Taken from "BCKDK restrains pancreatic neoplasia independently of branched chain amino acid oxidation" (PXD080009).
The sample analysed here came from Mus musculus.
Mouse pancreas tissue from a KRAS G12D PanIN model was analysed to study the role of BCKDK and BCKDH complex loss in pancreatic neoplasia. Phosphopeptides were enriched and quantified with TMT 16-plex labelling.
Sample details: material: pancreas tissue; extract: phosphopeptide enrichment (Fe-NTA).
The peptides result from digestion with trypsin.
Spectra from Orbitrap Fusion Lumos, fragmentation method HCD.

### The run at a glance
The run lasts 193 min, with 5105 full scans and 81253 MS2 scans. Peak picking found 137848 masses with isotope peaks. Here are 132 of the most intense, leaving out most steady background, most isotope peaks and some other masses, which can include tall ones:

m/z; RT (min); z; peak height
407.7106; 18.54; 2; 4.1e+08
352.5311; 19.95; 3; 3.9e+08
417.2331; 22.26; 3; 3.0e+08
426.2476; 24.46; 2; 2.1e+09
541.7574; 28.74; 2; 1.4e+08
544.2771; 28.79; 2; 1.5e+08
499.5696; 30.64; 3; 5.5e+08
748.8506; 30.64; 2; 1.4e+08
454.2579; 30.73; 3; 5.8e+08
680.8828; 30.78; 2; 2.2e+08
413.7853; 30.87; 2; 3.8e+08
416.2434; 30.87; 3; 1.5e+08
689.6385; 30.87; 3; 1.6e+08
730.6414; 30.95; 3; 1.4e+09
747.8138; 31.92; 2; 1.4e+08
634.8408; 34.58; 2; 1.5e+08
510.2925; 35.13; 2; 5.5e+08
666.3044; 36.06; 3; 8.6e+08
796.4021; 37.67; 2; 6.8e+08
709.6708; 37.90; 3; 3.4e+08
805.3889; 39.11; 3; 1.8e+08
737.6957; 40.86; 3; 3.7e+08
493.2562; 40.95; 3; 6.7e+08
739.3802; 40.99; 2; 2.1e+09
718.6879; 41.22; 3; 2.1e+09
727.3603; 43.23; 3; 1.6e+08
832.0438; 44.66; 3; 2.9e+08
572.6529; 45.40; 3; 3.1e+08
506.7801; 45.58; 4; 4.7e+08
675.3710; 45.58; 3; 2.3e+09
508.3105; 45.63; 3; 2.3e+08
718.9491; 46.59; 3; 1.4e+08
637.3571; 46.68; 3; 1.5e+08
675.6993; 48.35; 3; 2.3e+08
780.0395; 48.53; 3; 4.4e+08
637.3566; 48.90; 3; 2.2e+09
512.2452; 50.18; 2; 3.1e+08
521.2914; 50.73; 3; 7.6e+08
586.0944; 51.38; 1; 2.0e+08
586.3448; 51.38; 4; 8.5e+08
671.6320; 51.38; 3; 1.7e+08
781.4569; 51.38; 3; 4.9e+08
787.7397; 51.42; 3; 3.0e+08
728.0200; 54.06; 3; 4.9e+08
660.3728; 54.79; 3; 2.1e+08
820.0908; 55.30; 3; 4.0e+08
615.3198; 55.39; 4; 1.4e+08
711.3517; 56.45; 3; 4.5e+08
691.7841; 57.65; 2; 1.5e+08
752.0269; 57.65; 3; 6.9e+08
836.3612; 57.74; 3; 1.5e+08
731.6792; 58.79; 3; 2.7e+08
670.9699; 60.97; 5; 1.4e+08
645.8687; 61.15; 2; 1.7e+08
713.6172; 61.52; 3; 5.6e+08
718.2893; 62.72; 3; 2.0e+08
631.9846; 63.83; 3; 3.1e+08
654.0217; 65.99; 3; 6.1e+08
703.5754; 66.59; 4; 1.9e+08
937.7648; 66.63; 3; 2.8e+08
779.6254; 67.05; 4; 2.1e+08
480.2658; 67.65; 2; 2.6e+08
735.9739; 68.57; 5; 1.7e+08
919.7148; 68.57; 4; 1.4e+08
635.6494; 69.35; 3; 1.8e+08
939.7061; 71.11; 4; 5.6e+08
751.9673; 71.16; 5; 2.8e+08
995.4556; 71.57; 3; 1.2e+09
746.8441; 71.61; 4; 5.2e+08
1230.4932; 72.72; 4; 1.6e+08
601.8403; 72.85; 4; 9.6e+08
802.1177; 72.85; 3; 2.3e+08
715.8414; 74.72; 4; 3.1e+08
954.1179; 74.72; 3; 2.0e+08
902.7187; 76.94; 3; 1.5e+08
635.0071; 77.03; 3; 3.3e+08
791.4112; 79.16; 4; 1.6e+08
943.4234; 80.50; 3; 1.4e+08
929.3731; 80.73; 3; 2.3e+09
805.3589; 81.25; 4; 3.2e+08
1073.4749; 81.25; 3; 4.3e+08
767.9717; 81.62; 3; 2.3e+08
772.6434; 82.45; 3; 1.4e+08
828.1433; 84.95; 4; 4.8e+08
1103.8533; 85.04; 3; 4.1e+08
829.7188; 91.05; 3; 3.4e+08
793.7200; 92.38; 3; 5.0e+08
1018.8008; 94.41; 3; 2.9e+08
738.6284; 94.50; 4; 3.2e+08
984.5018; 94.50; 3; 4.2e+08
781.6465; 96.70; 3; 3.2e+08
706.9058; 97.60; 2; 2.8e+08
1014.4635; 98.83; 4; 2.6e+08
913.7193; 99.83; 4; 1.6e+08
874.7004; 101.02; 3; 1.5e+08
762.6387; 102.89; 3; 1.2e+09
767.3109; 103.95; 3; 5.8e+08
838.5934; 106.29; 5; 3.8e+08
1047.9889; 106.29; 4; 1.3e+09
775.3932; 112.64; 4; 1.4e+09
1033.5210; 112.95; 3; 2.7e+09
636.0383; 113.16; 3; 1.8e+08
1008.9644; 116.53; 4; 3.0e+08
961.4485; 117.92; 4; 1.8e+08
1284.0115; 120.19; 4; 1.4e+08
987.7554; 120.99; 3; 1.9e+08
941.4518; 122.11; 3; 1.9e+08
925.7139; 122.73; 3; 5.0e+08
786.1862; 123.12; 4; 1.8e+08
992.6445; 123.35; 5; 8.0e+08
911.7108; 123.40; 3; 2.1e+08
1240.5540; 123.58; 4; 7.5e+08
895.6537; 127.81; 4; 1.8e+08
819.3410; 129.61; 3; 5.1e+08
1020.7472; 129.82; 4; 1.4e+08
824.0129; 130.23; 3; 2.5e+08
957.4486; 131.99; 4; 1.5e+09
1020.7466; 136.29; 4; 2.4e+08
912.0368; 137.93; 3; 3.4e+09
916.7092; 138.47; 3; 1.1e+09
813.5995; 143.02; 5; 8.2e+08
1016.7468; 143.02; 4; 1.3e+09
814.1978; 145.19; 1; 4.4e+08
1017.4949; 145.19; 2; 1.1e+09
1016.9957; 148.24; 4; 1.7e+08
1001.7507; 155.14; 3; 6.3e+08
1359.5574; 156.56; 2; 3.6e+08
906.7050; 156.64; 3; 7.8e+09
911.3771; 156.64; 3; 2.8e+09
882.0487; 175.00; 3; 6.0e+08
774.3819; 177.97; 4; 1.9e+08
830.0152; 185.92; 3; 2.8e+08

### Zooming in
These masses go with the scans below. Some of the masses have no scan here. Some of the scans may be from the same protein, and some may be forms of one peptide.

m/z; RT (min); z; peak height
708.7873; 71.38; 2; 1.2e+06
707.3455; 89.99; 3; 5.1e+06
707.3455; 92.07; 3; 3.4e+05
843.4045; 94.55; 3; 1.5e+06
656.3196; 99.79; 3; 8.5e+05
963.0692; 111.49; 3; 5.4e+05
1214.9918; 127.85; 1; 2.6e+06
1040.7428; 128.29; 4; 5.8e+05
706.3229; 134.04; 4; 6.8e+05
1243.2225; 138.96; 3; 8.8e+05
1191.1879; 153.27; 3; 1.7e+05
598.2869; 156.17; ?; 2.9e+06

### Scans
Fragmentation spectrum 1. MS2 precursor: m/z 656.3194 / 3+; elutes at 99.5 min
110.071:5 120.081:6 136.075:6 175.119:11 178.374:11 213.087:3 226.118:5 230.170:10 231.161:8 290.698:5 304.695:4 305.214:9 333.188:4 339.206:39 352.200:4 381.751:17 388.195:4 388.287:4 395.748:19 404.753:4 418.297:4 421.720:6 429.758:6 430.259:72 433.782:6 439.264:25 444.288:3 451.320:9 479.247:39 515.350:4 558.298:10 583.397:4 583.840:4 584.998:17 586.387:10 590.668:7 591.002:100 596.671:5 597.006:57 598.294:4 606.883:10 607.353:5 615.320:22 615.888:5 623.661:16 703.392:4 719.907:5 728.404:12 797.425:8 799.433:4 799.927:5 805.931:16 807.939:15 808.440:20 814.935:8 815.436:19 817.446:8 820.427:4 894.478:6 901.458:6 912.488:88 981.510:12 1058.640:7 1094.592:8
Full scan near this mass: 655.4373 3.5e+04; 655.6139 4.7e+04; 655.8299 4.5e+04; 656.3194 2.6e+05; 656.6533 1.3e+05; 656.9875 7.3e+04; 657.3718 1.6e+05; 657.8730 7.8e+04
Marked peaks:
- y1, 175.119
- y3, 333.188
- y5, 558.298
- y6, 615.320
- y7, 728.404
- y8, 815.436
- y9, 912.488
- b1^2, 231.161
- b2^2, 304.695
- b3^2, 388.195
- y6-17, 598.294
- y8-18, 797.425
- y9-18, 894.478
- y10-98, 981.510
- y11-98, 1094.592
- b3-98^2, 339.206
- b4-98^2, 395.748
- b5-98^2, 479.247
- prec-98^3, 623.661
- imm F, 120.081
- intact tag, 305.214
Proposed peptide: [TMTpro]-RFS[Phospho]LS[Phospho]PSLGPQASR
Match confidence: firm, 99%

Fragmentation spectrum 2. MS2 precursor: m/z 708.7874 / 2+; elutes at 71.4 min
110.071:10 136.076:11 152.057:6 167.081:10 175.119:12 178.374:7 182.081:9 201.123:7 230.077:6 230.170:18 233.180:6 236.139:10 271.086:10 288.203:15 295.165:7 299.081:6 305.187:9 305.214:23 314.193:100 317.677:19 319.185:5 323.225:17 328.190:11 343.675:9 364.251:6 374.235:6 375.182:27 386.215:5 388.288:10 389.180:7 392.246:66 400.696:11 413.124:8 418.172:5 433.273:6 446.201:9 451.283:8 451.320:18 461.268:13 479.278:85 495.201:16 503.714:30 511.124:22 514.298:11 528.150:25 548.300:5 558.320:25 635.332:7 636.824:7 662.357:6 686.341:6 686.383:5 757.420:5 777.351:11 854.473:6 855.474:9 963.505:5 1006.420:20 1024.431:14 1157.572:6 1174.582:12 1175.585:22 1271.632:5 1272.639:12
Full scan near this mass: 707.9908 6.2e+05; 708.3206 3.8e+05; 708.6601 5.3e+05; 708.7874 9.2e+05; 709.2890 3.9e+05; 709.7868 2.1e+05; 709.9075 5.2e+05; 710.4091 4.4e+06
Marked peaks:
- y1, 182.081
- y2, 295.165
- b1, 392.246
- b2, 479.278
- b2-18, 461.268
- b3-18, 548.300
- b4-98, 635.332
- b7-98, 1024.431
- a1, 364.251
- a2, 451.283
- imm Y, 136.076
- intact tag, 305.214
Proposed peptide: [TMTpro]-SSSS[Phospho]C[Carbamidomethyl]NDLY
Match confidence: tentative, 55%
Competing matches: [TMTpro]-SSS[Phospho]SC[Carbamidomethyl]NDLY [tentative, 40%]

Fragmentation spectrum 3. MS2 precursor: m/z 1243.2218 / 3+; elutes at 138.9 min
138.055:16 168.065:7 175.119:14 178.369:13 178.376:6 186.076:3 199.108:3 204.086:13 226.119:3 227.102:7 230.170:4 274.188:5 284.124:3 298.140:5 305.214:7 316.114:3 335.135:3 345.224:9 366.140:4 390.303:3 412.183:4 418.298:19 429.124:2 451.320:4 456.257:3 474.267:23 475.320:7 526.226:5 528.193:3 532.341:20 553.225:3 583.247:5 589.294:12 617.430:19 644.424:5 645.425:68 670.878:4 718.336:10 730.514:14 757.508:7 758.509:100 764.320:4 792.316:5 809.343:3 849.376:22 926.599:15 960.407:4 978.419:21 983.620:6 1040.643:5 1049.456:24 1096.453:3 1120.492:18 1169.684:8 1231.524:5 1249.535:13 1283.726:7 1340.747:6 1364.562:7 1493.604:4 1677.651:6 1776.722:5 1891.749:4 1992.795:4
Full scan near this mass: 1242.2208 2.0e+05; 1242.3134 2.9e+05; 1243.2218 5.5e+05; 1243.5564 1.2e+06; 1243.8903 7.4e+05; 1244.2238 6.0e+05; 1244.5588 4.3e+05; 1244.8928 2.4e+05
Marked peaks:
- y1, 175.119
- y2, 274.188
- y3, 345.224
- y4, 474.267
- y5, 589.294
- y6, 718.336
- y7, 849.376
- y8, 978.419
- y9, 1049.456
- y10, 1120.492
- y11, 1249.535
- y12, 1364.562
- y13, 1493.604
- b1, 418.298
- b2, 475.320
- b3, 532.341
- b4, 645.425
- b5, 758.509
- b7, 926.599
- b8, 983.620
- b9, 1040.643
- b10, 1169.684
- b11, 1283.726
- b12, 1340.747
- y4-18, 456.257
- y8-18, 960.407
- y11-18, 1231.524
- y15-98, 1677.651
- y16-98, 1776.722
- y17-98, 1891.749
- y18-98, 1992.795
- a1, 390.303
- a4, 617.430
- a5, 730.514
- PE-28 internal, 199.108
- PAG internal, 226.119
- PE internal, 227.102
- GPE internal, 284.124
- PEA internal, 298.140
- DEA internal, 316.114
- PAGGE internal, 412.183
- PAGGEN internal, 526.226
- intact tag, 305.214
Proposed peptide: [TMTpro]-LGGLLPAGGENGPEATDVS[Phospho]DEDEAAEMEDEAVR
Match confidence: firm, 98%

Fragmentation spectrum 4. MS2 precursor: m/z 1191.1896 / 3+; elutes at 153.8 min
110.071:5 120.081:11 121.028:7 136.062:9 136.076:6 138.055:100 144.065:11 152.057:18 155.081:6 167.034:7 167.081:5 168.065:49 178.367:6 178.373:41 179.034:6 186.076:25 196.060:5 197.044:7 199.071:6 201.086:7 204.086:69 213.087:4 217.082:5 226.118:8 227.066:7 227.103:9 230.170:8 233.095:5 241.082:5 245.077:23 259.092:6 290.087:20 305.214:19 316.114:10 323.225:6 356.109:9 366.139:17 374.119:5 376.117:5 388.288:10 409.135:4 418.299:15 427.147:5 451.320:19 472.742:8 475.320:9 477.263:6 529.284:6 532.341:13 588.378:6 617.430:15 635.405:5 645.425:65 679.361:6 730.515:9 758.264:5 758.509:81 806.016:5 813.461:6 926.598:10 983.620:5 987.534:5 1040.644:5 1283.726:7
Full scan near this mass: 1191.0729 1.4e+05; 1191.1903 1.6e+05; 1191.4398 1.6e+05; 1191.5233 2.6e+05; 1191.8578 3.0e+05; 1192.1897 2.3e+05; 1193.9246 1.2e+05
Against scan 3, the neutral mass is about 156.10 Da lighter. Recurring here: scan 3's b2, b3, b4, b5, b7, b8, b9 and b11.
Marked peaks:
- b1, 418.299
- b2, 475.320
- b3, 532.341
- b4, 645.425
- b5, 758.509
- b7, 926.598
- b8, 983.620
- b9, 1040.644
- b11, 1283.726
- a4, 617.430
- a5, 730.515
- PAG internal, 226.118
- DEA internal, 316.114
- EDE-18 internal, 356.109
- EDE internal, 374.119
- MED internal, 376.117
- intact tag, 305.214
Proposed peptide: [TMTpro]-LGGLLPAGGENGPEATDVS[Phospho]DEDEAAEMEDEAV
Match confidence: fair, 70%
Competing matches: [TMTpro]-LGGLLPAGGENGPEAT[Phospho]DVSDEDEAAEMEDEAV [speculative, 20%]

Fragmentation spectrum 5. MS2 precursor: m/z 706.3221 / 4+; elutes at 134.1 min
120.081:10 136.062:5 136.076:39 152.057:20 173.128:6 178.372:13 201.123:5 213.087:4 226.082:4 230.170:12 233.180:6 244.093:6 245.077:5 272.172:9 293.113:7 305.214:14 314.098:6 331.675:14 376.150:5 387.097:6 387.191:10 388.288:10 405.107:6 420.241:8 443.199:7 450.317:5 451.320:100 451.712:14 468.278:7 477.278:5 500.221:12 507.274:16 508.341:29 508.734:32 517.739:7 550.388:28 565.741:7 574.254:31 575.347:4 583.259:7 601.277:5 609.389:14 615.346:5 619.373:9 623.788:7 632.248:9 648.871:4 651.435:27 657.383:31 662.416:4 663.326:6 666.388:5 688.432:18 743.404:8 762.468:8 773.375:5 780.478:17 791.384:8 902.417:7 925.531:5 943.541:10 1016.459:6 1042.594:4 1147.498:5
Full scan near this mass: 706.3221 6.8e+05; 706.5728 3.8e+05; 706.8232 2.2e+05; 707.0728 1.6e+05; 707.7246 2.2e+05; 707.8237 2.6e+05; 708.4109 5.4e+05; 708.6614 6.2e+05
Marked peaks:
- y1, 451.320
- y2, 550.388
- y3, 651.435
- y4, 780.478
- y5, 943.541
- b1, 420.241
- b2, 507.274
- y4-18, 762.468
- y5-18, 925.531
- b4-98, 663.326
- b5-98, 791.384
- EDC[Carbamidomethyl]-18 internal, 387.097
- EDC[Carbamidomethyl] internal, 405.107
- imm Y, 136.076
- intact tag, 305.214
Proposed peptide: [TMTpro]-DSS[Phospho]SQENMVEDC[Carbamidomethyl]LYETVK[TMTpro]
Match confidence: tentative, 55%
Competing matches: [TMTpro]-DSSS[Phospho]QENMVEDC[Carbamidomethyl]LYETVK[TMTpro] [tentative, 40%]

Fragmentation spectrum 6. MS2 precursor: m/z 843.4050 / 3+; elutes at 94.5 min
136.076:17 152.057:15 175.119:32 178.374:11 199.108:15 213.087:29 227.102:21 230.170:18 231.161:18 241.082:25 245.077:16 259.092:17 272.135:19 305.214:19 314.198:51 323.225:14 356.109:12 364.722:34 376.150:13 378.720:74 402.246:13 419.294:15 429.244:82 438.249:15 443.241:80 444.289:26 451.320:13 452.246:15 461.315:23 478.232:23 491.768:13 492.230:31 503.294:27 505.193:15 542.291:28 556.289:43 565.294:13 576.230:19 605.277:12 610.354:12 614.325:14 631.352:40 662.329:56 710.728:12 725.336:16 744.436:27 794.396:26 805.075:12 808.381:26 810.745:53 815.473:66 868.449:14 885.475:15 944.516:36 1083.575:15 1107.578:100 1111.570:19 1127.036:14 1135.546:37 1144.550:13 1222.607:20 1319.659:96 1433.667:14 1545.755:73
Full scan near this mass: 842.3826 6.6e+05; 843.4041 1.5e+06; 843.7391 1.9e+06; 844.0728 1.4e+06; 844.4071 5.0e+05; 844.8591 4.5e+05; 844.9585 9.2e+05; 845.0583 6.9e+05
Marked peaks:
- y1, 175.119
- y3, 402.246
- y4, 503.294
- y5, 631.352
- y6, 744.436
- y7, 815.473
- y8, 944.516
- y9, 1107.578
- y10, 1222.607
- y11, 1319.659
- y13, 1545.755
- b1, 461.315
- b1^2, 231.161
- b5^2, 492.230
- b7^2, 605.277
- y2-17, 272.135
- y5-17, 614.325
- b3-98^2, 314.198
- b4-98^2, 378.720
- b5-98, 885.475
- b5-98^2, 443.241
- b6-98^2, 491.768
- b7-98, 1111.570
- b7-98^2, 556.289
- b9-98^2, 662.329
- b11-98^2, 808.381
- prec-98^3, 810.745
- EP-28 internal, 199.108
- PD internal, 213.087
- EP internal, 227.102
- EE-18 internal, 241.082
- EE internal, 259.092
- PDY internal, 376.150
- EPDY internal, 505.193
- PDYEA internal, 576.230
- imm Y, 136.076
- intact tag, 305.214
Proposed peptide: [TMTpro]-RPS[Phospho]EEPEPDYEAIQTLNR
Match confidence: firm, 99%

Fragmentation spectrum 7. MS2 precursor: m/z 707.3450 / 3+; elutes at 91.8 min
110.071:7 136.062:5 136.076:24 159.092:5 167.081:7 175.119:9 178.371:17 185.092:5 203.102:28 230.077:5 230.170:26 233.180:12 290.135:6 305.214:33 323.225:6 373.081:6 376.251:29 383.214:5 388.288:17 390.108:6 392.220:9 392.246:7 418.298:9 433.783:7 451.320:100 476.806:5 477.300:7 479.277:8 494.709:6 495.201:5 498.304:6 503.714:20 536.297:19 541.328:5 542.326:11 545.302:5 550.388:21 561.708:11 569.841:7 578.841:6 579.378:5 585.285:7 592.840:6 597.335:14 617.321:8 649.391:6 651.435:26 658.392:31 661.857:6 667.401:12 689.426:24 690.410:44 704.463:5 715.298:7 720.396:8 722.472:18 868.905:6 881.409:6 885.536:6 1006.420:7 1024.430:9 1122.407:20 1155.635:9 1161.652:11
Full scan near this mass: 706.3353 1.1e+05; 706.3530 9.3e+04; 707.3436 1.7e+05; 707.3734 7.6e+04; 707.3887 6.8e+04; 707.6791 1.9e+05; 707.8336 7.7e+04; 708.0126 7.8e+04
Marked peaks:
- y1, 451.320
- y2, 550.388
- y3, 651.435
- y4, 722.472
- y5, 885.536
- b1, 392.246
- b2, 479.277
- b7, 1122.407
- y4-18, 704.463
- b4-18, 715.298
- b7-98, 1024.430
- C[Carbamidomethyl]ND internal, 390.108
- imm Y, 136.076
- intact tag, 305.214
Proposed peptide: [TMTpro]-SSS[Phospho]SC[Carbamidomethyl]NDLYATVK[TMTpro]
Match confidence: tentative, 60%
Competing matches: [TMTpro]-SSSS[Phospho]C[Carbamidomethyl]NDLYATVK[TMTpro] [speculative, 30%]; [TMTpro]-SS[Phospho]SSC[Carbamidomethyl]NDLYATVK[TMTpro] [speculative, 5%]

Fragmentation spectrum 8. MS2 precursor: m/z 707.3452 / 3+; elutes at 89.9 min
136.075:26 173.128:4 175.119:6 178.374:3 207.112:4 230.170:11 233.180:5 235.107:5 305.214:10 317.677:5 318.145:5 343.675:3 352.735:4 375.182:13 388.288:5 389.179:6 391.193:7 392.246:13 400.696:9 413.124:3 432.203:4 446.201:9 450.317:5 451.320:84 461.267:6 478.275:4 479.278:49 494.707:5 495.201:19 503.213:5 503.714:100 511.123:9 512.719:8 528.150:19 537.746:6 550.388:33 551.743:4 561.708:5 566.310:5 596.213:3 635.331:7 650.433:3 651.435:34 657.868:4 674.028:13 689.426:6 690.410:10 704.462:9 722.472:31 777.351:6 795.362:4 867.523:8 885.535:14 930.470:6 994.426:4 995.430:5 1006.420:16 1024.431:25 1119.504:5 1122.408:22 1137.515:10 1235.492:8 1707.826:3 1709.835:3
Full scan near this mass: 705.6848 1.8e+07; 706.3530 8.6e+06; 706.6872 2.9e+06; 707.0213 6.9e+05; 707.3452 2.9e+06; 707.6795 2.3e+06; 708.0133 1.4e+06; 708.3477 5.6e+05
Marked peaks:
- y1, 451.320
- y2, 550.388
- y3, 651.435
- y4, 722.472
- y5, 885.535
- b1, 392.246
- b2, 479.278
- b3, 566.310
- b7, 1122.408
- b8, 1235.492
- y4-18, 704.462
- y4-18^2, 352.735
- y5-18, 867.523
- b2-18, 461.267
- b4-98, 635.331
- b5-98, 795.362
- b7-98, 1024.431
- b8-98, 1137.515
- YA-28 internal, 207.112
- YA internal, 235.107
- imm Y, 136.075
- intact tag, 305.214
Proposed peptide: [TMTpro]-SSSS[Phospho]C[Carbamidomethyl]NDLYATVK[TMTpro]
Match confidence: firm, 98%

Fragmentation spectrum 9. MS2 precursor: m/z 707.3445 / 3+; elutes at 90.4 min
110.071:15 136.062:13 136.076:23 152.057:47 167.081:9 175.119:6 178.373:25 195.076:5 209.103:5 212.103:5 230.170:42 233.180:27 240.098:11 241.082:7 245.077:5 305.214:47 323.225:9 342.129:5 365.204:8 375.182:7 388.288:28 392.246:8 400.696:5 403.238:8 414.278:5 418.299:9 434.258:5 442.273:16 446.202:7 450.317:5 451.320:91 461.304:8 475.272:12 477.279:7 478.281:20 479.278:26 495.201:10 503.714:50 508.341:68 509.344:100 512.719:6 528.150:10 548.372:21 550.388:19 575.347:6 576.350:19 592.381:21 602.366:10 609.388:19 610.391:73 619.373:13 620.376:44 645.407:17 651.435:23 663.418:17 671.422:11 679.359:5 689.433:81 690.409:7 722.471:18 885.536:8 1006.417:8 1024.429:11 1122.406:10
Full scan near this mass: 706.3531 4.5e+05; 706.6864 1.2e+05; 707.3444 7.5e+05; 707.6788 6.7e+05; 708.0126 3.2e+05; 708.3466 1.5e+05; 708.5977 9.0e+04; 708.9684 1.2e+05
Same precursor as scan 8. A modification may sit on another residue here, which would move the fragments between the two sites. Recurring here: scan 8's b1, b2, b7, y1, y2, y3, y4 and y5.
Marked peaks:
- y1, 451.320
- y2, 550.388
- y3, 651.435
- y4, 722.471
- y5, 885.536
- b1, 392.246
- b2, 479.278
- b7, 1122.406
- b7-98, 1024.429
- imm Y, 136.076
- intact tag, 305.214
Proposed peptide: [TMTpro]-SSS[Phospho]SC[Carbamidomethyl]NDLYATVK[TMTpro]
Match confidence: tentative, 60%
Competing matches: [TMTpro]-SSSS[Phospho]C[Carbamidomethyl]NDLYATVK[TMTpro] [tentative, 40%]

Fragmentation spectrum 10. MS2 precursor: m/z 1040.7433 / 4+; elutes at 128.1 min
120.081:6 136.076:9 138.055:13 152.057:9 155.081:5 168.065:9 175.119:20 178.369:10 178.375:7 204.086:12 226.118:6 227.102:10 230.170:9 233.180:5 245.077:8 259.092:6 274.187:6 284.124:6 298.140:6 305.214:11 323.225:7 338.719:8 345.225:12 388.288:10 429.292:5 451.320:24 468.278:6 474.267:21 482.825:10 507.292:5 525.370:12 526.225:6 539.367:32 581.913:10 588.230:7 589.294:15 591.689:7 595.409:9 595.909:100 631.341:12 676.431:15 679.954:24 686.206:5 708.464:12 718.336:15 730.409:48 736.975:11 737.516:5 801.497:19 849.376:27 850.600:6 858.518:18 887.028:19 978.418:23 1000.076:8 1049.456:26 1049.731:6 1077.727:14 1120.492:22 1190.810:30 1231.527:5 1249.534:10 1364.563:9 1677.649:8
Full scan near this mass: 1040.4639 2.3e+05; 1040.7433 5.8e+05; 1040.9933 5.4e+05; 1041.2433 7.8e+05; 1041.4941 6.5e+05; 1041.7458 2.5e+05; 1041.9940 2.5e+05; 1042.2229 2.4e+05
Against scan 3, the neutral mass is about 432.30 Da heavier. The peaks in common include scan 3's y5, y6, y7, y8, y9, y10, y11 and y12. Shifted by that mass: scan 3's b1 to 850.600 (b2 here), b4 to 1077.727 (b5 here), b5 to 1190.810 (b6 here).
Marked peaks:
- y1, 175.119
- y2, 274.187
- y3, 345.225
- y4, 474.267
- y5, 589.294
- y6, 718.336
- y7, 849.376
- y8, 978.418
- y9, 1049.456
- y10, 1120.492
- y11, 1249.534
- y12, 1364.563
- b1, 737.516
- b2, 850.600
- b4^2, 482.825
- b5, 1077.727
- b5^2, 539.367
- b6, 1190.810
- b6^2, 595.909
- b8^2, 679.954
- b9^2, 708.464
- b10^2, 736.975
- b11^2, 801.497
- b12^2, 858.518
- b13^2, 887.028
- b15^2, 1000.076
- y11-18, 1231.527
- y15-98, 1677.649
- a5, 1049.731
- GP internal, 155.081
- PAG internal, 226.118
- PE internal, 227.102
- DE internal, 245.077
- GPE internal, 284.124
- PEA internal, 298.140
- PAGGEN internal, 526.225
- intact tag, 305.214
Proposed peptide: [TMTpro]-K[TMTpro]LGGLLPAGGENGPEATDVS[Phospho]DEDEAAEMEDEAVR
Match confidence: good, 90%
Competing matches: [TMTpro]-K[TMTpro]LGGLLPAGGENGPEAT[Phospho]DVSDEDEAAEMEDEAVR [speculative, 10%]

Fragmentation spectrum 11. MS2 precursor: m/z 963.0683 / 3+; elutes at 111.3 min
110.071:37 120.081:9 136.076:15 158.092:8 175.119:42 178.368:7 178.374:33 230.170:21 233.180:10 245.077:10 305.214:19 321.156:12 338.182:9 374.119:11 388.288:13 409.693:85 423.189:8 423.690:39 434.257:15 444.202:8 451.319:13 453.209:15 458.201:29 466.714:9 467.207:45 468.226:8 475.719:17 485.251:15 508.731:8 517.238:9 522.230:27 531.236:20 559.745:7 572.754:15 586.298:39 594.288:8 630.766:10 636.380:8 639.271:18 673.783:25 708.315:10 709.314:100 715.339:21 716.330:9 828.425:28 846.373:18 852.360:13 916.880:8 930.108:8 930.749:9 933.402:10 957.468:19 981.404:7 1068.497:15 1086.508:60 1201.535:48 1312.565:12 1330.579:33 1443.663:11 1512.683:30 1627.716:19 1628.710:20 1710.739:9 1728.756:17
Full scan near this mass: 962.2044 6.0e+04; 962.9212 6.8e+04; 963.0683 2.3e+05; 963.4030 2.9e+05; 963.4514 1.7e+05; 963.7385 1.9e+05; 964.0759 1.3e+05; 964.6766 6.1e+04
Marked peaks:
- y1, 175.119
- y2, 338.182
- y3, 485.251
- y4, 586.298
- y5, 715.339
- y6, 828.425
- y7, 957.468
- y8, 1086.508
- y9, 1201.535
- y10, 1330.579
- y11, 1443.663
- b1, 434.257
- b2, 594.288
- b3, 709.314
- b4, 846.373
- b4^2, 423.690
- b5, 933.402
- b5^2, 467.207
- b6^2, 531.236
- b8^2, 639.271
- y1-17, 158.092
- y2-17, 321.156
- y3-17, 468.226
- y8-18, 1068.497
- y10-18, 1312.565
- y12-98, 1512.683
- y13-98, 1627.716
- y14-98, 1728.756
- b5-18^2, 458.201
- b6-18^2, 522.230
- b7-18^2, 572.754
- b8-17^2, 630.766
- b9-98^2, 673.783
- b12-98^2, 852.360
- b13-98^2, 916.880
- b14-98^2, 981.404
- ED internal, 245.077
- EDE internal, 374.119
- imm H, 110.071
- imm F, 120.081
- imm Y, 136.076
- intact tag, 305.214
- y13-98+i, 1628.710
Proposed peptide: [TMTpro]-EC[Carbamidomethyl]DHSQTDS[Phospho]LEDEEIETFYR
Match confidence: firm, 98%

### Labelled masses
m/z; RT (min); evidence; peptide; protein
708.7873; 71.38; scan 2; [TMTpro]-SSSS[Phospho]C[Carbamidomethyl]NDLY (site uncertain); Pag1
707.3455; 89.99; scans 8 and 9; [TMTpro]-SSSS[Phospho]C[Carbamidomethyl]NDLYATVK[TMTpro]; Pag1
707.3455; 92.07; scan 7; [TMTpro]-SSS[Phospho]SC[Carbamidomethyl]NDLYATVK[TMTpro] (site uncertain); Pag1
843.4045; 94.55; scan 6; [TMTpro]-RPS[Phospho]EEPEPDYEAIQTLNR; Pag1
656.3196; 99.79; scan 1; [TMTpro]-RFS[Phospho]LS[Phospho]PSLGPQASR; Fam53c
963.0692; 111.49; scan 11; [TMTpro]-EC[Carbamidomethyl]DHSQTDS[Phospho]LEDEEIETFYR; Plcd1
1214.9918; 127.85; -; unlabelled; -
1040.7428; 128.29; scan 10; [TMTpro]-K[TMTpro]LGGLLPAGGENGPEATDVS[Phospho]DEDEAAEMEDEAVR (site uncertain); Plcd1
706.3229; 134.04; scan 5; [TMTpro]-DSS[Phospho]SQENMVEDC[Carbamidomethyl]LYETVK[TMTpro] (site uncertain); Pag1
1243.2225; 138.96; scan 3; [TMTpro]-LGGLLPAGGENGPEATDVS[Phospho]DEDEAAEMEDEAVR; Plcd1
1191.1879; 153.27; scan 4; [TMTpro]-LGGLLPAGGENGPEATDVS[Phospho]DEDEAAEMEDEAV (site uncertain); Plcd1
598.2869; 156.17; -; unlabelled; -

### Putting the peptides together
- Scans 2, 5, 6, 7, 8 and 9: 4 peptides of Phosphoprotein associated with glycosphingolipid-enriched microdomains 1 (Pag1, Q3U1F9). These scans cover residues 170-187, 348-360 and 377-394 of its 429 residues.
- Scans 3, 4, 10 and 11: 4 peptides of 1-phosphatidylinositol 4,5-bisphosphate phosphodiesterase delta-1 (Plcd1, Q8R3B1). These scans cover residues 187-206 and 441-474 of its 756 residues.